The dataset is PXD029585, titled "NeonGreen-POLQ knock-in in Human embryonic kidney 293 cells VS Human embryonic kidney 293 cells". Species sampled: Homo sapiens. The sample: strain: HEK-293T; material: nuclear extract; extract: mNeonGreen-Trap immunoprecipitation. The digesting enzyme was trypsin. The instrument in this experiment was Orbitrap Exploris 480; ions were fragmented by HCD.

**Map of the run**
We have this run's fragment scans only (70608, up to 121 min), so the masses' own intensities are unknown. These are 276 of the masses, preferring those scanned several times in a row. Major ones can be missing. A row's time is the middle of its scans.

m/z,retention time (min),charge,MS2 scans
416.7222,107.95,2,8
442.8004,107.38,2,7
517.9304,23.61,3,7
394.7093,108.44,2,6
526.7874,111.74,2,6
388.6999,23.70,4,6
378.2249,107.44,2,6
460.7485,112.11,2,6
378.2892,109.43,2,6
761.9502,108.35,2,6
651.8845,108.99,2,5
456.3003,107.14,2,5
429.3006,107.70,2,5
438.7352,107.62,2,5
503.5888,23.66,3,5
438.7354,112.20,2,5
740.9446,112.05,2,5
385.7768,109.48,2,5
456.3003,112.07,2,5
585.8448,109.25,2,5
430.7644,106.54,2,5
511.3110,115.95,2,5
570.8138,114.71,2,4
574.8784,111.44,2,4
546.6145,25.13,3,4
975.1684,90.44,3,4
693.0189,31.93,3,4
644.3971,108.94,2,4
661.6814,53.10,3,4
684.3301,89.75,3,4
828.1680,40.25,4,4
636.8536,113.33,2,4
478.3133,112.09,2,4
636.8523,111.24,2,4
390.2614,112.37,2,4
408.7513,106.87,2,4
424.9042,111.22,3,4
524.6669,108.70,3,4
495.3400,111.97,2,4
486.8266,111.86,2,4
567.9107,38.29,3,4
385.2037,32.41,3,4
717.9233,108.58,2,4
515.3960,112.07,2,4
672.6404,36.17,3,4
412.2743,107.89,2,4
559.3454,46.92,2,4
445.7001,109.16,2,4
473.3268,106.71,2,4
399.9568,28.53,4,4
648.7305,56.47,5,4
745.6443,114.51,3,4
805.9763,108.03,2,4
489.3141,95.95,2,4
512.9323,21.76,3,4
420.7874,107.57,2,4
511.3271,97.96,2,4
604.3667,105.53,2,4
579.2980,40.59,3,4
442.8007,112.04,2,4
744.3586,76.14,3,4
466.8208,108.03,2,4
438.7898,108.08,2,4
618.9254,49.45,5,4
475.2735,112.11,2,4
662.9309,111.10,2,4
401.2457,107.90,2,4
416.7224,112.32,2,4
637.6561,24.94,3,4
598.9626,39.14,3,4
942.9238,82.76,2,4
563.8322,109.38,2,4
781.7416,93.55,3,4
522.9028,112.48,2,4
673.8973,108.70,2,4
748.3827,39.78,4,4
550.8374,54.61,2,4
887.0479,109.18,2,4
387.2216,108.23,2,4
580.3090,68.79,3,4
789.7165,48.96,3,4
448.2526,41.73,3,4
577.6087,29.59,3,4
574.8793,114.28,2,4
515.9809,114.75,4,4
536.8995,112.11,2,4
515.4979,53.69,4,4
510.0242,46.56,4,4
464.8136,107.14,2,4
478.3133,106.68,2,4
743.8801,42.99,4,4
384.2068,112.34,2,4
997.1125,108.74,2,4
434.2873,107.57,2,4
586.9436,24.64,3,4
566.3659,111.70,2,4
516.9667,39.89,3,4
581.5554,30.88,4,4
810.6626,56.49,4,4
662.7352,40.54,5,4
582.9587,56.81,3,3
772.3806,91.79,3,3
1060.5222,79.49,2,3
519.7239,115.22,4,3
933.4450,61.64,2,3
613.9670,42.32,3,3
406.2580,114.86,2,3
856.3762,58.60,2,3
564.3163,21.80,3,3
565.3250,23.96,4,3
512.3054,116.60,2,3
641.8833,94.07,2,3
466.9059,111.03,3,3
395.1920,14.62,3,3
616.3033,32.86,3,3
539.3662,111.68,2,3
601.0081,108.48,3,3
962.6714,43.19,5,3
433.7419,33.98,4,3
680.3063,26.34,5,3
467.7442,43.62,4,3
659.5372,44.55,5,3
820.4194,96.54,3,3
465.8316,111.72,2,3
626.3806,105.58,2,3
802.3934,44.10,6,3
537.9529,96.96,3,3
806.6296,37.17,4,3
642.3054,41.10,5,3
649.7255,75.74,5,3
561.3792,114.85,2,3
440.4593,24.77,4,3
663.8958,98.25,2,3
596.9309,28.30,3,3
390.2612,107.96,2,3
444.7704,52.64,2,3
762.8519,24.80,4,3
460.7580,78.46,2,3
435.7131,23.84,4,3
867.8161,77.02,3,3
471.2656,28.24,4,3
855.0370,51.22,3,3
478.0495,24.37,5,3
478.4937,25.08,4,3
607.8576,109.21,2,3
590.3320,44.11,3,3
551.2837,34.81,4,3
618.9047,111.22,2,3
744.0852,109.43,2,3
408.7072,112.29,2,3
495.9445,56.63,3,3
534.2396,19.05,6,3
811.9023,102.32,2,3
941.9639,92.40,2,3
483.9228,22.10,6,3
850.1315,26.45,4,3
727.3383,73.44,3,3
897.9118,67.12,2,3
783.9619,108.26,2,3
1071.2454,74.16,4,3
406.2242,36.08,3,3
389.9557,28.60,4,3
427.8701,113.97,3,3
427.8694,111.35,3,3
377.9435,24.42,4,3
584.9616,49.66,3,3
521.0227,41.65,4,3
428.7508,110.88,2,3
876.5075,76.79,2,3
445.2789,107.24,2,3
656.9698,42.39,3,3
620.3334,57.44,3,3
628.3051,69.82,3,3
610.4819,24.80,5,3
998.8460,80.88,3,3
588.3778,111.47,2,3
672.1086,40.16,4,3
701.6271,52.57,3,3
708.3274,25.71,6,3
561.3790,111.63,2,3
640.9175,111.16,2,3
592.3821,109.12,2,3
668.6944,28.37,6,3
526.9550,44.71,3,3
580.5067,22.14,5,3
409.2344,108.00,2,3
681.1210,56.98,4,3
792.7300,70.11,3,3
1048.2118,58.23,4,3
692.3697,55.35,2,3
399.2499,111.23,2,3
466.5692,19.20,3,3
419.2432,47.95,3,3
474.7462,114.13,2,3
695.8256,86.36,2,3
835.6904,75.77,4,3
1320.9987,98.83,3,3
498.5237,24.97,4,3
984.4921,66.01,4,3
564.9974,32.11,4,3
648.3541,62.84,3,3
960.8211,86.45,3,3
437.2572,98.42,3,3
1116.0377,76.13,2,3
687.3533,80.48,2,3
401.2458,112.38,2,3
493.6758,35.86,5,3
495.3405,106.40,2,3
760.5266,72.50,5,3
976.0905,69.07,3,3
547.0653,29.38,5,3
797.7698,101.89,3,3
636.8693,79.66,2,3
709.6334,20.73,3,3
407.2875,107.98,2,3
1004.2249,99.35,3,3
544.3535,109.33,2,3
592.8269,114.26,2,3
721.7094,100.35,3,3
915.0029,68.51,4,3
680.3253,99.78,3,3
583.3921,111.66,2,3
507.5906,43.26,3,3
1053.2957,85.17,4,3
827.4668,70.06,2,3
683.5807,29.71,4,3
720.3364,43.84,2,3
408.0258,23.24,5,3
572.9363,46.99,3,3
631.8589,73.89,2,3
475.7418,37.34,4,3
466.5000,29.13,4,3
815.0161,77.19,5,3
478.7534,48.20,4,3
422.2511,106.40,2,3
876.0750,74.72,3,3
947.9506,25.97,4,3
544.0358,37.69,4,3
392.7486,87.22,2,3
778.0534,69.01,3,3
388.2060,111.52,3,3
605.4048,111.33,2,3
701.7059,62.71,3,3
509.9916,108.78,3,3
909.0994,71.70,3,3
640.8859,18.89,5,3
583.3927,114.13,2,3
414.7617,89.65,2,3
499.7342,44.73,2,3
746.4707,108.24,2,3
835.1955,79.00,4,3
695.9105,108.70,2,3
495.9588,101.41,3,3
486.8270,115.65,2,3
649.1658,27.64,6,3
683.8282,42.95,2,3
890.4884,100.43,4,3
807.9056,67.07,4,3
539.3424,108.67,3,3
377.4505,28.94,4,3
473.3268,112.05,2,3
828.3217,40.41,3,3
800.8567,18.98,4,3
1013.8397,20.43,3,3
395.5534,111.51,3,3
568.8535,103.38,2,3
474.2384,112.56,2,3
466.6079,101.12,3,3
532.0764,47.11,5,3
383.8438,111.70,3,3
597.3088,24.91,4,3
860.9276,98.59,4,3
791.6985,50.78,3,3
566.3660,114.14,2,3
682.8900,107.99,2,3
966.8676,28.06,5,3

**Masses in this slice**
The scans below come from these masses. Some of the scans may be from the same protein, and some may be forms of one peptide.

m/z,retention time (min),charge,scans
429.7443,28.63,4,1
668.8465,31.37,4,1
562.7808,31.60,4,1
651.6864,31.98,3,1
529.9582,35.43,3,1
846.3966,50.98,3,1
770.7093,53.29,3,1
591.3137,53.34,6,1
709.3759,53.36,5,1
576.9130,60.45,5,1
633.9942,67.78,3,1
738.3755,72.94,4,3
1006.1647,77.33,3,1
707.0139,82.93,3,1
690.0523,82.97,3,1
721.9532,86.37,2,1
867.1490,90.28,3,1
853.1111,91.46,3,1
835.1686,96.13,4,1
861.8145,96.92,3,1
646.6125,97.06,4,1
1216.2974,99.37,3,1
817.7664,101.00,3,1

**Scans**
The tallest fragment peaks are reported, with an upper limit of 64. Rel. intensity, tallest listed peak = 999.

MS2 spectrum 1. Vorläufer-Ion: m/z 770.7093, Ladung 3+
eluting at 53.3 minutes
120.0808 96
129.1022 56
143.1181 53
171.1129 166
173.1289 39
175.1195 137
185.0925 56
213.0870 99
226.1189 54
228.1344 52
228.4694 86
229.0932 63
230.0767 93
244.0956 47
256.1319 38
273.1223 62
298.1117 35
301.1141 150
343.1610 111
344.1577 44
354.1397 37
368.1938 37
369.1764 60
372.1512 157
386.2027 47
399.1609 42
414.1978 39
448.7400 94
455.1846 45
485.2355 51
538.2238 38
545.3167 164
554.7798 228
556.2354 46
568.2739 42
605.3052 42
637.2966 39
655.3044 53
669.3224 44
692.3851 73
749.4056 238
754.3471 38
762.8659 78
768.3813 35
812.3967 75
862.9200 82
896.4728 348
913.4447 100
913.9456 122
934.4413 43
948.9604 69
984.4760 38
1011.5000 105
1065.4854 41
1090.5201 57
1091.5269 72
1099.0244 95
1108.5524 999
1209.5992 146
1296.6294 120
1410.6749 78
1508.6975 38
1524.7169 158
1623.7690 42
Peaks accounted for: 175.1195 [y1+] | 545.3167 [y5+] | 692.3851 [y6+] | 749.4056 [y7+] | 896.4728 [y8+] | 448.7400 [y8++] | 1011.5000 [y9+] | 1108.5524 [y10+] | 554.7798 [y10++] | 1209.5992 [y11+] | 605.3052 [y11++] | 1296.6294 [y12+] | 1410.6749 [y13+] | 1524.7169 [y14+] | 762.8659 [y14++] | 812.3967 [y15++] | 862.9200 [y16++] | 913.4447 [y17++] | 948.9604 [y18++] | 984.4760 [y19++] | 1099.0244 [y22++] | 171.1129 [b2+] | 228.1344 [b3+] | 343.1610 [b4+] | 414.1978 [b5+] | 485.2355 [b6+] | 1091.5269 [y10-NH3+] | 754.3471 [y14-NH3++] | 568.2739 [b7-H2O+] | 669.3224 [b8-H2O+] | 768.3813 [b9-H2O+] | 143.1181 [a2+] | 386.2027 [a5+] | 185.0925 [internal-PD-CO] | 213.0870 [internal-PD] | 229.0932 [internal-NN] | 230.0767 [internal-GGD] | 301.1141 [internal-GGDA] | 120.0808 [F immonium] | 913.9456 [y17++ M+1]
Putative peptide: IGGDAATTVNNSTPDFGFGGQKR
Conf.: 99%
Next best: none close

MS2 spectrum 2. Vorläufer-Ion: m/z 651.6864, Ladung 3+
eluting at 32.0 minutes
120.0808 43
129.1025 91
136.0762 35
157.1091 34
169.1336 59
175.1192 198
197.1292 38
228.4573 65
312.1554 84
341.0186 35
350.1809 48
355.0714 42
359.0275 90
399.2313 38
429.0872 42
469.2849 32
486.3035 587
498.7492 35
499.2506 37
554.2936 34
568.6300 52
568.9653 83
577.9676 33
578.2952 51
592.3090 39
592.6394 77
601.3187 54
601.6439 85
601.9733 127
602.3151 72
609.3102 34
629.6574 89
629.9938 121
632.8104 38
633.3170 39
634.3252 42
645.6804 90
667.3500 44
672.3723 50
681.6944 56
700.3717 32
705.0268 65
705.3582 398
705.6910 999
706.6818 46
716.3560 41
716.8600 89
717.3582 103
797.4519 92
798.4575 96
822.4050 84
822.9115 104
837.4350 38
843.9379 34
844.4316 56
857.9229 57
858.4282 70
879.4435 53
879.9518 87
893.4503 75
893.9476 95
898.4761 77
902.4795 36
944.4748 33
Peaks accounted for: 175.1192 [y1+] | 672.3723 [y12++] | 898.4761 [y16++] | 609.3102 [b5+] | 554.2936 [b10++] | 157.1091 [y1-H2O+] | 645.6804 [precursor-NH3+++]
Putative peptide: RHVTDLTGQVVQEGTRR with an M+1 precursor
Conf.: 35%
Next best: none close

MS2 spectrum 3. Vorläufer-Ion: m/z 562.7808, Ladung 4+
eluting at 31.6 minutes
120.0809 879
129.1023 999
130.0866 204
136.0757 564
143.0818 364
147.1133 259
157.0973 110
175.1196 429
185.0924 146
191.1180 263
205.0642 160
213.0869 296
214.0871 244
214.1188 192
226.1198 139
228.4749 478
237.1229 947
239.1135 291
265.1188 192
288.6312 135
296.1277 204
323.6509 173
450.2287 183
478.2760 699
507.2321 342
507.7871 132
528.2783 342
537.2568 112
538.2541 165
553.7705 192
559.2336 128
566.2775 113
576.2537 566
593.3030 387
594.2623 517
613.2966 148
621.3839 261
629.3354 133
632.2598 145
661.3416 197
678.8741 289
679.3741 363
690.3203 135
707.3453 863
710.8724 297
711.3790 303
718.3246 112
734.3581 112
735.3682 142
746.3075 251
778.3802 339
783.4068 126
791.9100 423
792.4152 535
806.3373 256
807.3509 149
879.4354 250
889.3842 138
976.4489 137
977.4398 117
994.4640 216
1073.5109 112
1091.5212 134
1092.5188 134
Peaks accounted for: 175.1196 [y1+] | 621.3839 [y5+] | 507.7871 [y8++] | 791.9100 [y13++] | 528.2783 [y13+++] | 143.0818 [b2+] | 214.1188 [b3+] | 783.4068 [y13-NH3++] | 120.0809 [F immonium] | 792.4152 [y13++ M+1]
Putative peptide: AAAFM(ox)GTPQNQTHQQPHVLR
Conf.: 90%
Next best: none close

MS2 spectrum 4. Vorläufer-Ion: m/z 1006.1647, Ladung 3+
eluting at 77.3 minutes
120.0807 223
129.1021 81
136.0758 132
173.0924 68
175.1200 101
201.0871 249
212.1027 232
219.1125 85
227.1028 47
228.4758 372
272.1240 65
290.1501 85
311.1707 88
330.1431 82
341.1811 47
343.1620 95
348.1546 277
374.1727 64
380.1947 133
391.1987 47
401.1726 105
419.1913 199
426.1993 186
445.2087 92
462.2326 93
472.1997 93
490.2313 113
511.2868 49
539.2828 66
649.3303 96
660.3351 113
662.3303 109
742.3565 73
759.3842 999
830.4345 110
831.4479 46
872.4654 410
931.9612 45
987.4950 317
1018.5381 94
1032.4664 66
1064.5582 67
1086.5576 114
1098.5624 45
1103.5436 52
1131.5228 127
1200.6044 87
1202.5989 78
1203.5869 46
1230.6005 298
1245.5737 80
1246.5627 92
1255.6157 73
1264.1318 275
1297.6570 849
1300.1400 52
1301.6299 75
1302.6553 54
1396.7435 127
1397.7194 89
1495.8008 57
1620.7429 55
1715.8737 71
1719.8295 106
Peaks accounted for: 175.1200 [y1+] | 662.3303 [y6+] | 759.3842 [y7+] | 380.1947 [y7++] | 872.4654 [y8+] | 987.4950 [y9+] | 1086.5576 [y10+] | 1200.6044 [y11+] | 1297.6570 [y12+] | 649.3303 [y12++] | 1396.7435 [y13+] | 1495.8008 [y14+] | 1715.8737 [y16+] | 1264.1318 [y24++] | 201.0871 [b2+] | 348.1546 [b3+] | 419.1913 [b4+] | 490.2313 [b5+] | 1620.7429 [b16+] | 1719.8295 [b17+] | 742.3565 [y7-NH3+] | 1255.6157 [y24-NH3++] | 330.1431 [b3-H2O+] | 173.0924 [a2+] | 391.1987 [a4+] | 462.2326 [a5+] | 212.1027 [internal-PN] | 219.1125 [internal-FA] | 290.1501 [internal-FAA] | 311.1707 [internal-VPN] | 341.1811 [internal-PDK] | 426.1993 [internal-PNVD] | 539.2828 [internal-PNVDL] | 660.3351 [internal-PDKGYV] | 120.0807 [F immonium] | 136.0758 [Y immonium]
Putative peptide: AEFAAPSTDAPDKGYVVPNVDLPPLCSSR
Conf.: 99%
Next best: none close

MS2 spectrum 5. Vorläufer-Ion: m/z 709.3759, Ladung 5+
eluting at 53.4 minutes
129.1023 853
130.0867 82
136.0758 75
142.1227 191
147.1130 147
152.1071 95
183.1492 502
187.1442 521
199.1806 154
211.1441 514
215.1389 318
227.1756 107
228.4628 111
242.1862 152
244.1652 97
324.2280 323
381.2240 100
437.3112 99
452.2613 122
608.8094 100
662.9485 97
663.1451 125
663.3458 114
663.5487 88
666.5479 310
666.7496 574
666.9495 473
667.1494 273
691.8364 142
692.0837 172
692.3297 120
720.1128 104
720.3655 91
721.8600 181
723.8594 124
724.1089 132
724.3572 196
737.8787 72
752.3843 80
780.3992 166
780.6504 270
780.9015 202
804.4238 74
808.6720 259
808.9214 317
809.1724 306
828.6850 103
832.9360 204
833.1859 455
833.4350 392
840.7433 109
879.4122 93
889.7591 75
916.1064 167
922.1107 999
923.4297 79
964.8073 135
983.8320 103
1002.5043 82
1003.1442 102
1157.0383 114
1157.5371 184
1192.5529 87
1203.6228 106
Peaks accounted for: 147.1130 [y1+] | 381.2240 [y3+] | 452.2613 [y4+] | 608.8094 [y10++] | 721.8600 [y12++] | 840.7433 [y22+++] | 889.7591 [y23+++] | 922.1107 [y24+++] | 964.8073 [y25+++] | 1002.5043 [y26+++] | 666.5479 [y29^5] | 215.1389 [b2+] | 129.1023 [y1-H2O+] | 130.0867 [y1-NH3+] | 187.1442 [a2+] | 324.2280 [internal-PLI] | 437.3112 [internal-PLIL] | 136.0758 [Y immonium] | 666.7496 [y29^5 M+1] | 666.9495 [y29^5 M+2] | 667.1494 [y29^5 M+3]
Putative peptide: LTPLILKPFGNSISRYNGEPEHIERNDAPHK
Conf.: 90%
Next best: none close

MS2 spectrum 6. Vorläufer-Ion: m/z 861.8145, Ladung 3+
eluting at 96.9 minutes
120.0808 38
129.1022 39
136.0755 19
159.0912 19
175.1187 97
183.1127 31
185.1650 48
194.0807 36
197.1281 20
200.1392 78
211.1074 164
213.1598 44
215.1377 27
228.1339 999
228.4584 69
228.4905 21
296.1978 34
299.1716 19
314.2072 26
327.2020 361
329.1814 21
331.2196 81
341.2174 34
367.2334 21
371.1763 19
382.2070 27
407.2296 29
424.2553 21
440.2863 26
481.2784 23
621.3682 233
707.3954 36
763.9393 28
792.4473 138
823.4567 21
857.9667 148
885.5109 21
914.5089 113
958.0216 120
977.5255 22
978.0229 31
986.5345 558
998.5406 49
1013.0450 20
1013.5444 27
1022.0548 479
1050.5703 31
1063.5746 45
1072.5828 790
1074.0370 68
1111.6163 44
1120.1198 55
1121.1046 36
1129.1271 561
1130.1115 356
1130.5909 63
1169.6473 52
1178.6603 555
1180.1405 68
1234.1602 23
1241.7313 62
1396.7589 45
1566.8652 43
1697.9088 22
Peaks accounted for: 175.1187 [y1+] | 331.2196 [y2+] | 1241.7313 [y10+] | 621.3682 [y10++] | 707.3954 [y12++] | 763.9393 [y13++] | 792.4473 [y14++] | 857.9667 [y15++] | 914.5089 [y16++] | 958.0216 [y17++] | 986.5345 [y18++] | 1022.0548 [y19++] | 1072.5828 [y20++] | 1129.1271 [y21++] | 1178.6603 [y22++] | 228.1339 [b2+] | 327.2020 [b3+] | 440.2863 [b4+] | 998.5406 [y8-NH3+] | 1111.6163 [y9-NH3+] | 1396.7589 [y12-NH3+] | 1566.8652 [y14-NH3+] | 1697.9088 [y15-NH3+] | 977.5255 [y18-H2O++] | 978.0229 [y18-NH3++] | 1013.0450 [y19-H2O++] | 1013.5444 [y19-NH3++] | 1063.5746 [y20-H2O++] | 1120.1198 [y21-H2O++] | 1169.6473 [y22-H2O++] | 1234.1602 [y23-NH3++] | 211.1074 [b2-NH3+] | 200.1392 [a2+] | 185.1650 [internal-VL-CO] | 197.1281 [internal-LT-H2O] | 213.1598 [internal-VL] | 215.1377 [internal-LT] | 296.1978 [internal-VLT-H2O] | 314.2072 [internal-VLT] | 329.1814 [internal-ISQ] | 341.2174 [internal-QVL]
Putative peptide: VQVLTAGSLMGLGDIISQQLVERR
Conf.: 99%
Next best: none close

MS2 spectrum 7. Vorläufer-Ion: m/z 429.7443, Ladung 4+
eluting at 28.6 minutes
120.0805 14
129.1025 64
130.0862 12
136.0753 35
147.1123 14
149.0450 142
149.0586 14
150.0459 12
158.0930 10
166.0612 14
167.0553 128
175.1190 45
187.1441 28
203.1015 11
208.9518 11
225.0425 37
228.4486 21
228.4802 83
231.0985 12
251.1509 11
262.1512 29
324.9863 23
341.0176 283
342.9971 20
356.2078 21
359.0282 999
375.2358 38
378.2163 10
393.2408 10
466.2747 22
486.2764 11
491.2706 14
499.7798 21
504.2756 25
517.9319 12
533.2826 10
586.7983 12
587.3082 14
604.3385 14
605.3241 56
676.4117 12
Peaks accounted for: 175.1190 [y1+] | 262.1512 [y2+] | 375.2358 [y3+] | 504.2756 [y4+] | 605.3241 [y5+] | 466.2747 [b4+] | 676.4117 [b6+] | 499.7798 [b9++] | 158.0930 [y1-NH3+] | 587.3082 [y5-H2O+] | 491.2706 [b9-NH3++]
Putative peptide: KSLHPIHQGITELSR
Conf.: 90%
Next best: none close

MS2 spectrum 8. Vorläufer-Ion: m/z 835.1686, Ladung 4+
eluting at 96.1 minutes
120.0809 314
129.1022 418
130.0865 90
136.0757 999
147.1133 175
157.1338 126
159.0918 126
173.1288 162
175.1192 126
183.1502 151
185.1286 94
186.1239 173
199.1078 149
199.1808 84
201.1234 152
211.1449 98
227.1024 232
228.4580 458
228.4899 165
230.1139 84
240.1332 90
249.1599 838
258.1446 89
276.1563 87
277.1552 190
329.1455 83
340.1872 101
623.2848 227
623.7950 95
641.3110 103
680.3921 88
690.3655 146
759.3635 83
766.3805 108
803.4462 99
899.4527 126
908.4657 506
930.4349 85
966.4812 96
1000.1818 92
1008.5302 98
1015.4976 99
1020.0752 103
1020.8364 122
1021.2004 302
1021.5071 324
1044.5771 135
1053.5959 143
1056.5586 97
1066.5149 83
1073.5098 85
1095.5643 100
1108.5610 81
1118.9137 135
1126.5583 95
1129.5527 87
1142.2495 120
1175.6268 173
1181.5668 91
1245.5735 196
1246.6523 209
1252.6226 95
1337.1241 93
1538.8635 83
Peaks accounted for: no assignments
Putative peptide: unassigned

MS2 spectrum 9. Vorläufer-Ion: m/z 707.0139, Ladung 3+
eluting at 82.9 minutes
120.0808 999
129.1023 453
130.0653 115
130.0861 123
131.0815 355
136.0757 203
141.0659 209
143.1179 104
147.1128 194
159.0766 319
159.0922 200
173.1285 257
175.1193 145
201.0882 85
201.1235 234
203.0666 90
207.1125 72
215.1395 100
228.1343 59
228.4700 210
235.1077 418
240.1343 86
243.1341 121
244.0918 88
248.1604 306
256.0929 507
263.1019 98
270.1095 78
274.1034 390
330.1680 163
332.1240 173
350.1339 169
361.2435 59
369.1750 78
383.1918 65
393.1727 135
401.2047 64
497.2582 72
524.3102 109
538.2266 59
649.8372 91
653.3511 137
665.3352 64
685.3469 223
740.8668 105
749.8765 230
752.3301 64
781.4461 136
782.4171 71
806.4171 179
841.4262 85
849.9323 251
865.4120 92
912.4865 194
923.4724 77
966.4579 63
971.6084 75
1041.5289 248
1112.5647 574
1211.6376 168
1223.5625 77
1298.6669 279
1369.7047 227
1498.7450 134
Peaks accounted for: 147.1128 [y1+] | 248.1604 [y2+] | 361.2435 [y3+] | 524.3102 [y4+] | 653.3511 [y5+] | 781.4461 [y6+] | 912.4865 [y7+] | 1041.5289 [y8+] | 1112.5647 [y9+] | 1211.6376 [y10+] | 1298.6669 [y11+] | 649.8372 [y11++] | 1369.7047 [y12+] | 1498.7450 [y13+] | 749.8765 [y13++] | 806.4171 [y14++] | 849.9323 [y15++] | 923.4724 [y16++] | 159.0766 [b2+] | 274.1034 [b3+] | 129.1023 [y1-H2O+] | 130.0861 [y1-NH3+] | 740.8668 [y13-H2O++] | 841.4262 [y15-NH3++] | 141.0659 [b2-H2O+] | 256.0929 [b3-H2O+] | 131.0815 [a2+] | 173.1285 [internal-SL-CO] | 201.0882 [internal-EA] | 201.1235 [internal-SL] | 203.0666 [internal-SD] | 207.1125 [internal-FS-CO] | 215.1395 [internal-IT] | 235.1077 [internal-FS] | 243.1341 [internal-LE] | 263.1019 [internal-DF] | 330.1680 [internal-SLE] | 332.1240 [internal-SDF-H2O] | 350.1339 [internal-SDF] | 401.2047 [internal-SLEA] | 120.0808 [F immonium] | 136.0757 [Y immonium]
Putative peptide: ASDFSLEASVAEMKEYITK
Conf.: 99%
Next best: none close

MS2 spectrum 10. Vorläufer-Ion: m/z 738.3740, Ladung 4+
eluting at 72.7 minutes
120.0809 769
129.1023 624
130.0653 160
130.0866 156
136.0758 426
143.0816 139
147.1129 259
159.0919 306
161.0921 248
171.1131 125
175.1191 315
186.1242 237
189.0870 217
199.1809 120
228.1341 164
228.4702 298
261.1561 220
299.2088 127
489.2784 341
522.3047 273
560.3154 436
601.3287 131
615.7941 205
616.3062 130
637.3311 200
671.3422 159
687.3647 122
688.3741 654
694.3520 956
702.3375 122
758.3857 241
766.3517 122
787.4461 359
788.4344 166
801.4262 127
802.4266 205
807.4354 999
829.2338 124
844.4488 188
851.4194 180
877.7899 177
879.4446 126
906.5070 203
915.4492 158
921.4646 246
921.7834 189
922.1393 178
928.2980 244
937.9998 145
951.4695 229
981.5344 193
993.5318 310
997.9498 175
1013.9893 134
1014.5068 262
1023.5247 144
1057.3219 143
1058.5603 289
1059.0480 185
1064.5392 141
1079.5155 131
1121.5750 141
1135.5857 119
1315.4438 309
Peaks accounted for: 147.1129 [y1+] | 261.1561 [y2+] | 877.7899 [y24+++] | 921.4646 [y25+++] | 189.0870 [b2+] | 129.1023 [y1-H2O+] | 130.0866 [y1-NH3+] | 671.3422 [y6-NH3+] | 161.0921 [a2+] | 136.0758 [Y immonium]
Putative peptide: TSMTEEYRVPDGMVGLIIGRGGEQINK
Conf.: 60%
Next best: none close

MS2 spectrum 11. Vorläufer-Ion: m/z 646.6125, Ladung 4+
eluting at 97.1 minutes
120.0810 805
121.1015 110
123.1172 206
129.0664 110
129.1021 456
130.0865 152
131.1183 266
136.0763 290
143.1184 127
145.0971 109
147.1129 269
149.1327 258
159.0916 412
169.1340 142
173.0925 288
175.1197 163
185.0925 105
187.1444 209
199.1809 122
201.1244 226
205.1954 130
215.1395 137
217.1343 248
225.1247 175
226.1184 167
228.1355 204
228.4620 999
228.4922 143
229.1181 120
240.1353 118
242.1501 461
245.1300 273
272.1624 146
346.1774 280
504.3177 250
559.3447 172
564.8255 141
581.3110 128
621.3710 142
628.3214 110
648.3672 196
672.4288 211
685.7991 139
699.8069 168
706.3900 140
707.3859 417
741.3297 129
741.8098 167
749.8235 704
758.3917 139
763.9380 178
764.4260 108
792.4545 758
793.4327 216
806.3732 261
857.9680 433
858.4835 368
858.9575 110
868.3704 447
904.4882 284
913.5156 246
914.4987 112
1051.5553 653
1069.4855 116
Same neutral mass as scan 6, in a different charge state and at about the same time. Recurring here: scan 6's b2+, y1+, y10++, y12++, y13++, y14++, y15++ and y16++.
Peaks accounted for: 175.1197 [y1+] | 564.8255 [y9++] | 621.3710 [y10++] | 707.3859 [y12++] | 763.9380 [y13++] | 792.4545 [y14++] | 857.9680 [y15++] | 914.4987 [y16++] | 228.1355 [b2+]
Putative peptide: VQVLTAGSLMGLGDIISQQLVERR
Conf.: 90%
Next best: none close

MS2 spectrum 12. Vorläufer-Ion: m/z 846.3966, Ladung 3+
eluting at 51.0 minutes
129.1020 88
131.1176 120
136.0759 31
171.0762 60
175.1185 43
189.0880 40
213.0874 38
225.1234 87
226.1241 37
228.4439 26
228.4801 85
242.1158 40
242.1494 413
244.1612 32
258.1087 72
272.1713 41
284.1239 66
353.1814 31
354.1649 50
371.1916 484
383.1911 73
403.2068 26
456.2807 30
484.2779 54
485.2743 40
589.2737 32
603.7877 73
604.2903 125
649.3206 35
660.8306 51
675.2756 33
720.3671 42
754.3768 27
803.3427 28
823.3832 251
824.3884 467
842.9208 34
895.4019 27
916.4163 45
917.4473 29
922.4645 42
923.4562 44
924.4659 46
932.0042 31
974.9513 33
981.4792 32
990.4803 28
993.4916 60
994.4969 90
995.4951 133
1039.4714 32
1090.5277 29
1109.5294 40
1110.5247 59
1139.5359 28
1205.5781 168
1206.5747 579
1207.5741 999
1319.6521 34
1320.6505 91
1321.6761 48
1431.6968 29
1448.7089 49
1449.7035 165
Peaks accounted for: 244.1612 [y2+] | 974.9513 [y17++] | 1039.4714 [y18++] | 1139.5359 [y20++] | 189.0880 [b2+] | 589.2737 [b6+] | 129.1020 [y1-H2O+] | 1321.6761 [y12-H3PO4+] | 990.4803 [y18-H3PO4++] | 1090.5277 [y20-H3PO4++] | 171.0762 [b2-H2O+] | 242.1158 [b3-H2O+]
Putative peptide: TSASLEMNQGVSEERIHLGSS(ph)PK
Conf.: 40%
Next best: TSASLEMNQGVSEERIHLGS(ph)SPK, probability 25%; TSASLEMNQGVS(ph)EERIHLGSSPK, probability 10%

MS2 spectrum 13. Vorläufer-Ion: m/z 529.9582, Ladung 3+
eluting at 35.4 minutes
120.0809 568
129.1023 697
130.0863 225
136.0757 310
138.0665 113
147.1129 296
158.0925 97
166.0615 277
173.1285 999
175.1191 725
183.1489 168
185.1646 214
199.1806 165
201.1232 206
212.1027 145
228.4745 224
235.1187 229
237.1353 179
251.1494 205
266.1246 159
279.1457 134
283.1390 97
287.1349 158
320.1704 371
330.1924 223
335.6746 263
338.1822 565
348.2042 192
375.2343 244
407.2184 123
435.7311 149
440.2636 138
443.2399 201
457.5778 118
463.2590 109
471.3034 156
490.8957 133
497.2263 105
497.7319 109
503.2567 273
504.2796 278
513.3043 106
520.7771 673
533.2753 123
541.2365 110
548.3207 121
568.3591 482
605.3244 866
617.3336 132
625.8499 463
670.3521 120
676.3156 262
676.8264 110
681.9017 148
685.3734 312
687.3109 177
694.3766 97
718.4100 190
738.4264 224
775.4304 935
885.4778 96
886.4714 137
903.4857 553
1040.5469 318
Relative to scan 7, the neutral mass is about 128.10 Da lighter. Shared peaks include scan 7's y1+, y3+, y4+ and y5+. Moved by the same mass, divided by the ion's charge: scan 7's b4+ to 338.1822 (b3+ here), b6+ to 548.3207 (b5+ here), b9++ to 435.7311 (b8++ here).
Peaks accounted for: 175.1191 [y1+] | 375.2343 [y3+] | 504.2796 [y4+] | 605.3244 [y5+] | 718.4100 [y6+] | 775.4304 [y7+] | 903.4857 [y8+] | 1040.5469 [y9+] | 520.7771 [y9++] | 625.8499 [y11++] | 694.3766 [y12++] | 201.1232 [b2+] | 338.1822 [b3+] | 548.3207 [b5+] | 685.3734 [b6+] | 407.2184 [b7++] | 435.7311 [b8++] | 158.0925 [y1-NH3+] | 885.4778 [y8-H2O+] | 886.4714 [y8-NH3+] | 443.2399 [y8-H2O++] | 617.3336 [y11-NH3++] | 320.1704 [b3-H2O+] | 173.1285 [a2+] | 235.1187 [internal-HP] | 251.1494 [internal-LH] | 266.1246 [internal-HQ] | 348.2042 [internal-LHP]
Putative peptide: SLHPIHQGITELSR
Conf.: 99%
Next best: none close

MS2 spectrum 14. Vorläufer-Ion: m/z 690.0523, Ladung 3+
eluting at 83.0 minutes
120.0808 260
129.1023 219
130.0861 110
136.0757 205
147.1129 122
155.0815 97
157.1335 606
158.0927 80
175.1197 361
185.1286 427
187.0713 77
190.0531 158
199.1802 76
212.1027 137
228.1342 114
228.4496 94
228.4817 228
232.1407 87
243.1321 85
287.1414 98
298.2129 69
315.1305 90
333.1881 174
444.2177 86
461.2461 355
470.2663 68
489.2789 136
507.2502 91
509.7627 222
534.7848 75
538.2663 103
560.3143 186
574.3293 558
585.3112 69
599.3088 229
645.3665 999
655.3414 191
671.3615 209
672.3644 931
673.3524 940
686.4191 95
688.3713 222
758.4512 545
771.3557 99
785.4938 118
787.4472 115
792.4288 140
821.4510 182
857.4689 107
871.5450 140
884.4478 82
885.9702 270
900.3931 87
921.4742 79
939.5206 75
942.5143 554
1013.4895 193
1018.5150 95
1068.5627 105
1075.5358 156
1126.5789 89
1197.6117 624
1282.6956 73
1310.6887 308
Peaks accounted for: 175.1197 [y1+] | 232.1407 [y2+] | 333.1881 [y3+] | 461.2461 [y4+] | 574.3293 [y5+] | 645.3665 [y6+] | 758.4512 [y7+] | 871.5450 [y8+] | 821.4510 [y14++] | 885.9702 [y15++] | 942.5143 [y16++] | 185.1286 [b2+] | 298.2129 [b3+] | 939.5206 [b8+] | 470.2663 [b8++] | 1068.5627 [b9+] | 534.7848 [b9++] | 1197.6117 [b10+] | 599.3088 [b10++] | 1310.6887 [b11+] | 158.0927 [y1-NH3+] | 444.2177 [y4-NH3+] | 157.1335 [a2+] | 1282.6956 [a11+] | 243.1321 [internal-LE]
Putative peptide: ALLEQRVEEELLALQTGR
Conf.: 99%
Next best: none close

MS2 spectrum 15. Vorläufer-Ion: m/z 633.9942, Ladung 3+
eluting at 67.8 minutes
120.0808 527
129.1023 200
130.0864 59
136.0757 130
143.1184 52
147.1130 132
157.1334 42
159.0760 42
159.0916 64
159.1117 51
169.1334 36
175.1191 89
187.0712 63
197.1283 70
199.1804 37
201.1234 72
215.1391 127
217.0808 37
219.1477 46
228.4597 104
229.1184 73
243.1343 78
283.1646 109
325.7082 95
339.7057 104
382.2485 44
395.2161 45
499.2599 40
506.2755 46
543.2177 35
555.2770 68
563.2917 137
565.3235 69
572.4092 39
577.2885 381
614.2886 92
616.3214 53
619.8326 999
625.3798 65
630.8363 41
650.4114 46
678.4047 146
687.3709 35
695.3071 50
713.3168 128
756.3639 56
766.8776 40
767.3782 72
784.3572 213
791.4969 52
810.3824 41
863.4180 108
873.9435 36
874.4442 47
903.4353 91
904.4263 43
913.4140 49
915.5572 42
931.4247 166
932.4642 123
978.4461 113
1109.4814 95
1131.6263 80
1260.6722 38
Peaks accounted for: 175.1191 [y1+] | 506.2755 [y4+] | 863.4180 [y7+] | 978.4461 [y8+] | 1109.4814 [y9+] | 395.2161 [b3+] | 565.3235 [b5+] | 283.1646 [b5++] | 678.4047 [b6+] | 339.7057 [b6++] | 791.4969 [b7+] | 650.4114 [a6+] | 159.0916 [W immonium]
Putative peptide: RTHLGLIMDGWNSMIR
Conf.: 99%
Next best: none close

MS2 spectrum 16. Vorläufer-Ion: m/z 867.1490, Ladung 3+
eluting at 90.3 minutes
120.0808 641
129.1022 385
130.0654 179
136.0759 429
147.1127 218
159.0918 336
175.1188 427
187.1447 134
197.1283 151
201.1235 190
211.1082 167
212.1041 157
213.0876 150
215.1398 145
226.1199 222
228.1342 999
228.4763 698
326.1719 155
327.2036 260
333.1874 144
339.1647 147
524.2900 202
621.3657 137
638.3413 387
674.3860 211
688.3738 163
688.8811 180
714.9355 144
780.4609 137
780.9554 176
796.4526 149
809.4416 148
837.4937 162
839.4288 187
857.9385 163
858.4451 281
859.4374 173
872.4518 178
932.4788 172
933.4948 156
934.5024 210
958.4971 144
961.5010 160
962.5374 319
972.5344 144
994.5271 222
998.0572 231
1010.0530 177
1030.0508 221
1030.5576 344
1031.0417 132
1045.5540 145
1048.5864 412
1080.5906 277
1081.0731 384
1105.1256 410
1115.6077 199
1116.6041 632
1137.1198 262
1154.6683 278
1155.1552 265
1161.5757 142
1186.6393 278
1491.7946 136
Relative to scan 6, the neutral mass is about 16.00 Da heavier. Recurring here: that scan's b2+, b3+, y1+ and y10++. Moved by the same mass, divided by the ion's charge: that scan's y18++ to 994.5271, y19++ to 1030.0508, y20++ to 1080.5906, y21++ to 1137.1198.
Peaks accounted for: 175.1188 [y1+] | 621.3657 [y10++] | 994.5271 [y18++] | 1030.0508 [y19++] | 1080.5906 [y20++] | 1137.1198 [y21++] | 228.1342 [b2+] | 327.2036 [b3+] | 1186.6393 [b12+] | 962.5374 [y18-CH4SO++] | 998.0572 [y19-CH4SO++] | 211.1082 [b2-NH3+] | 1030.5576 [y19++ M+1]
Putative peptide: VQVLTAGSLM(ox)GLGDIISQQLVERR
Conf.: 90%
Next best: none close

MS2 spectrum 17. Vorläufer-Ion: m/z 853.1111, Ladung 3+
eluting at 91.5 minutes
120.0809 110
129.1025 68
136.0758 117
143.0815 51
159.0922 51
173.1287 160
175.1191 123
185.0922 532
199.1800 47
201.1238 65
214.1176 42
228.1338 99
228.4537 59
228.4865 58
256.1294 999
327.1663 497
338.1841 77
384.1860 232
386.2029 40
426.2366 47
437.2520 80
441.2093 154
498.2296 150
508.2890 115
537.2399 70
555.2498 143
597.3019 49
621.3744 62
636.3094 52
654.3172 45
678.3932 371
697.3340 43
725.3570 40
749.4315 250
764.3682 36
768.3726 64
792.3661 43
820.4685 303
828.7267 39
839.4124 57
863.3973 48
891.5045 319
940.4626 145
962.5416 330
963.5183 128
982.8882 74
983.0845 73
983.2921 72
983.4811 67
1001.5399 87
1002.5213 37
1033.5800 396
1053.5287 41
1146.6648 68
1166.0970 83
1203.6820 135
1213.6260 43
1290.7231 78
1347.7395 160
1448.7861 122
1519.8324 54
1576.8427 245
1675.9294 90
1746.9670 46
Peaks accounted for: no assignments
Putative peptide: unidentified

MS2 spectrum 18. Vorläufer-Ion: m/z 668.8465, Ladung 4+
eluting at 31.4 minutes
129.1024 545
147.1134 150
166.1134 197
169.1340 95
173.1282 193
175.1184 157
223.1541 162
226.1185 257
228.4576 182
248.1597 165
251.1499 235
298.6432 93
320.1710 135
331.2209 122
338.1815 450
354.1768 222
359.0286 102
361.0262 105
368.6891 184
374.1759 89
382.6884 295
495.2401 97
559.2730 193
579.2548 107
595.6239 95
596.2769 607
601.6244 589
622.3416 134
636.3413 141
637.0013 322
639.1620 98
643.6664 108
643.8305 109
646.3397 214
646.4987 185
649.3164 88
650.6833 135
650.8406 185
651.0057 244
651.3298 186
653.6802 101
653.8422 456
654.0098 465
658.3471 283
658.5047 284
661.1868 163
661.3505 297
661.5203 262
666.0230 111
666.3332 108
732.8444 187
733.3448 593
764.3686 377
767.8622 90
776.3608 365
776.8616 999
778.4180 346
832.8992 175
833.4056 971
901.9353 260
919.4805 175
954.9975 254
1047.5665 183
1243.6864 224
Peaks accounted for: 147.1134 [y1+] | 248.1597 [y2+] | 919.4805 [y8+] | 1047.5665 [y9+] | 1243.6864 [y11+] | 622.3416 [y11++] | 778.4180 [y14++] | 954.9975 [y17++] | 637.0013 [y17+++] | 596.2769 [b5+] | 298.6432 [b5++] | 764.3686 [b7+] | 382.6884 [b7++] | 495.2401 [b9++] | 559.2730 [b10++] | 129.1024 [y1-H2O+] | 354.1768 [b3-H2O+] | 579.2548 [b5-NH3+] | 374.1759 [b7-NH3++]
Putative peptide: KENSHPAPQQPSQPVKDTVQEVTK
Conf.: 90%
Next best: none close

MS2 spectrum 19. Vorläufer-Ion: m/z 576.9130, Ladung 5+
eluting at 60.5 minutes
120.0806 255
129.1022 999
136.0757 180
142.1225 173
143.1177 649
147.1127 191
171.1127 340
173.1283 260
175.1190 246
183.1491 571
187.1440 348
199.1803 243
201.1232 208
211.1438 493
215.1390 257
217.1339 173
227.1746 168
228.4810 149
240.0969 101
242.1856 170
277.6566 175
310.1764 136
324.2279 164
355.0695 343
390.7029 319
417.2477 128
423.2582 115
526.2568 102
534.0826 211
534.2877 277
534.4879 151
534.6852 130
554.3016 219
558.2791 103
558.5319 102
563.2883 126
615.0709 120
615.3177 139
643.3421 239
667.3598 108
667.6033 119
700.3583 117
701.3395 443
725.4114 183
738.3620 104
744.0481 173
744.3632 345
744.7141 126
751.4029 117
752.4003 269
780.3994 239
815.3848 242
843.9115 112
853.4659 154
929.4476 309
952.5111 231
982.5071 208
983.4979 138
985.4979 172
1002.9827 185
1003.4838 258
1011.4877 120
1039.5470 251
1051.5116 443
Compared with scan 5, this peptide measures about 662.31 Da lighter. Shared peaks include that scan's b2+. Shifted by that mass, divided by the ion's charge: scan 5's y10++ to 277.6566 (y4++ here), y12++ to 390.7029 (y6++ here), y24+++ to 701.3395 (y18+++ here), y25+++ to 744.0481 (y19+++ here).
Peaks accounted for: 175.1190 [y1+] | 417.2477 [y3+] | 554.3016 [y4+] | 277.6566 [y4++] | 780.3994 [y6+] | 390.7029 [y6++] | 843.9115 [y14++] | 929.4476 [y16++] | 1002.9827 [y17++] | 1051.5116 [y18++] | 701.3395 [y18+++] | 744.0481 [y19+++] | 215.1390 [b2+] | 187.1440 [a2+] | 324.2279 [internal-PLI] | 120.0806 [F immonium] | 136.0757 [Y immonium] | 1003.4838 [y17++ M+1]
Putative peptide: LTPLILKPFGNSISRYNGEPEHIER
Conf.: 90%
Next best: none close

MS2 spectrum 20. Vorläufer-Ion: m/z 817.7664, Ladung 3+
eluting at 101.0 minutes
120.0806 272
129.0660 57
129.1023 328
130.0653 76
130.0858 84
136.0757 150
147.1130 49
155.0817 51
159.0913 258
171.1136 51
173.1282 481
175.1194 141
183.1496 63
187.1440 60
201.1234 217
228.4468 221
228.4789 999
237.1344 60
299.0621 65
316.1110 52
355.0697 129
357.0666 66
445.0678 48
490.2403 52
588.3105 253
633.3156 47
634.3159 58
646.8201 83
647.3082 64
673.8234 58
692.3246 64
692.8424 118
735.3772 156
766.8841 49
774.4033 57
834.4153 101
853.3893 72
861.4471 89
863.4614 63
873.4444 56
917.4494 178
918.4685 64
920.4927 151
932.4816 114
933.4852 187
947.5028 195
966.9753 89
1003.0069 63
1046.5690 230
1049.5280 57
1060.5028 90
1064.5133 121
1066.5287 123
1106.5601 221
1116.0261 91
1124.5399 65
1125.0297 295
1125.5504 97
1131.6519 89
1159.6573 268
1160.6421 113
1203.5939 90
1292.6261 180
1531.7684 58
Peaks accounted for: 175.1194 [y1+] | 588.3105 [y6+] | 735.3772 [y7+] | 863.4614 [y8+] | 920.4927 [y9+] | 1049.5280 [y10+] | 1106.5601 [y11+] | 1292.6261 [y12+] | 646.8201 [y12++] | 834.4153 [b6+] | 947.5028 [b7+] | 1046.5690 [b8+] | 1159.6573 [b9+] | 1531.7684 [b12+] | 932.4816 [b15++] | 1131.6519 [a9+] | 120.0806 [F immonium] | 136.0757 [Y immonium] | 159.0913 [W immonium]
Putative peptide: (ac)-MDRYLLLVIWGEGKFPSAASR
Conf.: 99%
Next best: none close

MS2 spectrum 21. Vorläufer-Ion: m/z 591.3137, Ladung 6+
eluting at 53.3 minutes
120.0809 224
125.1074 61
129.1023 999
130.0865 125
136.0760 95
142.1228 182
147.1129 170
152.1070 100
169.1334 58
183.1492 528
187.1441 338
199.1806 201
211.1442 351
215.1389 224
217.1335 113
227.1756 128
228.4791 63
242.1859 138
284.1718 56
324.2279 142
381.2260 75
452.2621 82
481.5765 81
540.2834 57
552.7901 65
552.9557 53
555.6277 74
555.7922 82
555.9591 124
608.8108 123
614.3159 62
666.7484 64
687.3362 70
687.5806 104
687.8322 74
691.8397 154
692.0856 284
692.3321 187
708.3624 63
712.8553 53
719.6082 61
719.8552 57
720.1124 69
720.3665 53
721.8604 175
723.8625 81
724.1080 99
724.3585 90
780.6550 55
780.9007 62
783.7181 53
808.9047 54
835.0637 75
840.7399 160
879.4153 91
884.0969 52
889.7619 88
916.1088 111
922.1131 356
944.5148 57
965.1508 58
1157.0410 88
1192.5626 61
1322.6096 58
The same neutral mass as scan 5, in a different charge state and at about the same time. Shared peaks include that scan's y1+, y3+, y4+, y10++, y12++, y22+++, y23+++ and y24+++.
Peaks accounted for: 147.1129 [y1+] | 284.1718 [y2+] | 381.2260 [y3+] | 452.2621 [y4+] | 540.2834 [y9++] | 608.8108 [y10++] | 721.8604 [y12++] | 481.5765 [y12+++] | 783.7181 [y20+++] | 840.7399 [y22+++] | 889.7619 [y23+++] | 922.1131 [y24+++] | 555.6277 [y29^6] | 215.1389 [b2+] | 129.1023 [y1-H2O+] | 130.0865 [y1-NH3+] | 712.8553 [y12-H2O++] | 187.1441 [a2+] | 324.2279 [internal-PLI] | 120.0809 [F immonium] | 136.0760 [Y immonium] | 555.7922 [y29^6 M+1] | 555.9591 [y29^6 M+2]
Putative peptide: LTPLILKPFGNSISRYNGEPEHIERNDAPHK
Conf.: 90%
Next best: none close

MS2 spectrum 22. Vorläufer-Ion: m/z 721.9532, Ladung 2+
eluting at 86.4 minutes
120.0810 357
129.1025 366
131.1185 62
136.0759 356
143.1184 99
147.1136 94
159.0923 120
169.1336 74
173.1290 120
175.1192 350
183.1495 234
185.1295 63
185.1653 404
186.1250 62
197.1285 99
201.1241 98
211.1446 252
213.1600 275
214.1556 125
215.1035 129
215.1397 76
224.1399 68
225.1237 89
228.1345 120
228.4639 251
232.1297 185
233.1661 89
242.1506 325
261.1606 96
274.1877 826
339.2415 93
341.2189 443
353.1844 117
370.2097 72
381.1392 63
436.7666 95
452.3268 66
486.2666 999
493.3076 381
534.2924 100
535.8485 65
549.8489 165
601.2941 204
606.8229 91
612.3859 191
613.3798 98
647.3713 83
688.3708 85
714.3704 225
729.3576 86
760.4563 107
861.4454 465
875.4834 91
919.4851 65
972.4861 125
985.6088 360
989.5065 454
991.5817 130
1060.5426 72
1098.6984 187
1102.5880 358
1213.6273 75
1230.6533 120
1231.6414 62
Peaks accounted for: 232.1297 [y2+] | 991.5817 [y9+] | 211.1446 [b2+] | 452.3268 [b4+] | 985.6088 [b9+] | 493.3076 [b9++] | 1098.6984 [b10+] | 549.8489 [b10++] | 215.1035 [y2-NH3+] | 183.1495 [a2+]
Putative peptide: IPLKPPPLELLNV
Conf.: 90%
Next best: none close

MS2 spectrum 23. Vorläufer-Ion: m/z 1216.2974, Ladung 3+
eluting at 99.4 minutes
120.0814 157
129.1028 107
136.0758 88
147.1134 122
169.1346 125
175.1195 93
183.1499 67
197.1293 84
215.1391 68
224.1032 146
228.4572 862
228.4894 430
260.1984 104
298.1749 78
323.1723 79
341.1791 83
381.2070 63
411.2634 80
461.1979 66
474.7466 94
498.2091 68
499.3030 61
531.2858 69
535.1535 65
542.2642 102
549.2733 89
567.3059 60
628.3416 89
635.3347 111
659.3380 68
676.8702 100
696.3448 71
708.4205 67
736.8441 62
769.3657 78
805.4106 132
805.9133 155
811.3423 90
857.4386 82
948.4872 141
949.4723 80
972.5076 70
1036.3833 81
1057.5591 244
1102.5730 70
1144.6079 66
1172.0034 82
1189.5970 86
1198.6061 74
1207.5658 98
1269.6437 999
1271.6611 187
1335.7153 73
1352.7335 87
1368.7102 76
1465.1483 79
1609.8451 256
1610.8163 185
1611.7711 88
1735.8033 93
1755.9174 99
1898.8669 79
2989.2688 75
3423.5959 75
Peaks accounted for: 175.1195 [y1+] | 531.2858 [y4+] | 659.3380 [y5+] | 1269.6437 [y11+] | 635.3347 [y11++] | 1368.7102 [y12+] | 1609.8451 [y15+] | 805.4106 [y15++] | 1189.5970 [y23++] | 461.1979 [b4+] | 857.4386 [b8+] | 1057.5591 [b10+] | 542.2642 [b5-H2O+] | 298.1749 [internal-VPT] | 341.1791 [internal-PGSV] | 411.2634 [internal-PTVL] | 120.0814 [F immonium] | 805.9133 [y15++ M+1]
Putative peptide: ESFPVPTVLSPLPSPVVSSDPGSVPDGEVLQNELR with an M+2 precursor
Conf.: 90%
Next best: none close

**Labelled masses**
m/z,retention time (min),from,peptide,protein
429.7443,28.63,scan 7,KSLHPIHQGITELSR,DSN1
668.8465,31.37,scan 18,KENSHPAPQQPSQPVKDTVQEVTK,TICRR
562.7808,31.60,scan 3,AAAFM(ox)GTPQNQTHQQPHVLR,TICRR
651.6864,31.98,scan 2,RHVTDLTGQVVQEGTRR with an M+1 precursor (only a guess),"ZBTB8A, if the peptide is right"
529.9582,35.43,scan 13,SLHPIHQGITELSR,DSN1
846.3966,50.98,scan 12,TSASLEMNQGVSEERIHLGSS(ph)PK (only a guess),"DSN1, if the peptide is right"
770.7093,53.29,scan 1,IGGDAATTVNNSTPDFGFGGQKR,KHSRP
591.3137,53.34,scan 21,LTPLILKPFGNSISRYNGEPEHIERNDAPHK,LBR
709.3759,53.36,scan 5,LTPLILKPFGNSISRYNGEPEHIERNDAPHK,LBR
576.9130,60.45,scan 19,LTPLILKPFGNSISRYNGEPEHIER,LBR
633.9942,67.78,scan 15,RTHLGLIMDGWNSMIR,SACM1L
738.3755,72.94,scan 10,TSMTEEYRVPDGMVGLIIGRGGEQINK (uncertain),"KHSRP, if the peptide is right"
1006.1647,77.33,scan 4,AEFAAPSTDAPDKGYVVPNVDLPPLCSSR,EXOSC8
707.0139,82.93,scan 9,ASDFSLEASVAEMKEYITK,DSN1
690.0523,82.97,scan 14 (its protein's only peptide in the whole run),ALLEQRVEEELLALQTGR,TAOK2 (rests on one peptide)
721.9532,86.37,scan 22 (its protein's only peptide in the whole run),IPLKPPPLELLNV,NUP42 (rests on one peptide)
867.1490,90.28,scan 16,VQVLTAGSLM(ox)GLGDIISQQLVERR,MPV17
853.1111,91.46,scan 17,unlabelled,-
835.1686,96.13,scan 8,unlabelled,-
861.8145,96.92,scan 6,VQVLTAGSLMGLGDIISQQLVERR,MPV17
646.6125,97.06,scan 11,VQVLTAGSLMGLGDIISQQLVERR,MPV17
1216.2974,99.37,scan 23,ESFPVPTVLSPLPSPVVSSDPGSVPDGEVLQNELR with an M+2 precursor,MTBP
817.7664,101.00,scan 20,(ac)-MDRYLLLVIWGEGKFPSAASR,MTBP

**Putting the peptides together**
- Scans 3 and 18: 2 peptides of Treslin (TICRR, Q7Z2Z1). These scans cover residues 888-911 and 1254-1273 of its 1910 residues.
- Scans 5, 19 and 21: 2 peptides of Delta(14)-sterol reductase LBR (LBR, Q14739). These scans cover residues 117-147 of its 615 residues.
- Scans 7, 9 and 13: 3 peptides of Kinetochore-associated protein DSN1 homolog (DSN1, Q9H410). These scans cover residues 108-122 and 199-217 of its 356 residues. Scan 12 may belong here too.
- Scans 20 and 23: 2 peptides of Mdm2-binding protein (MTBP, Q96DY7). These scans cover residues 1-21 and 694-728 of its 904 residues.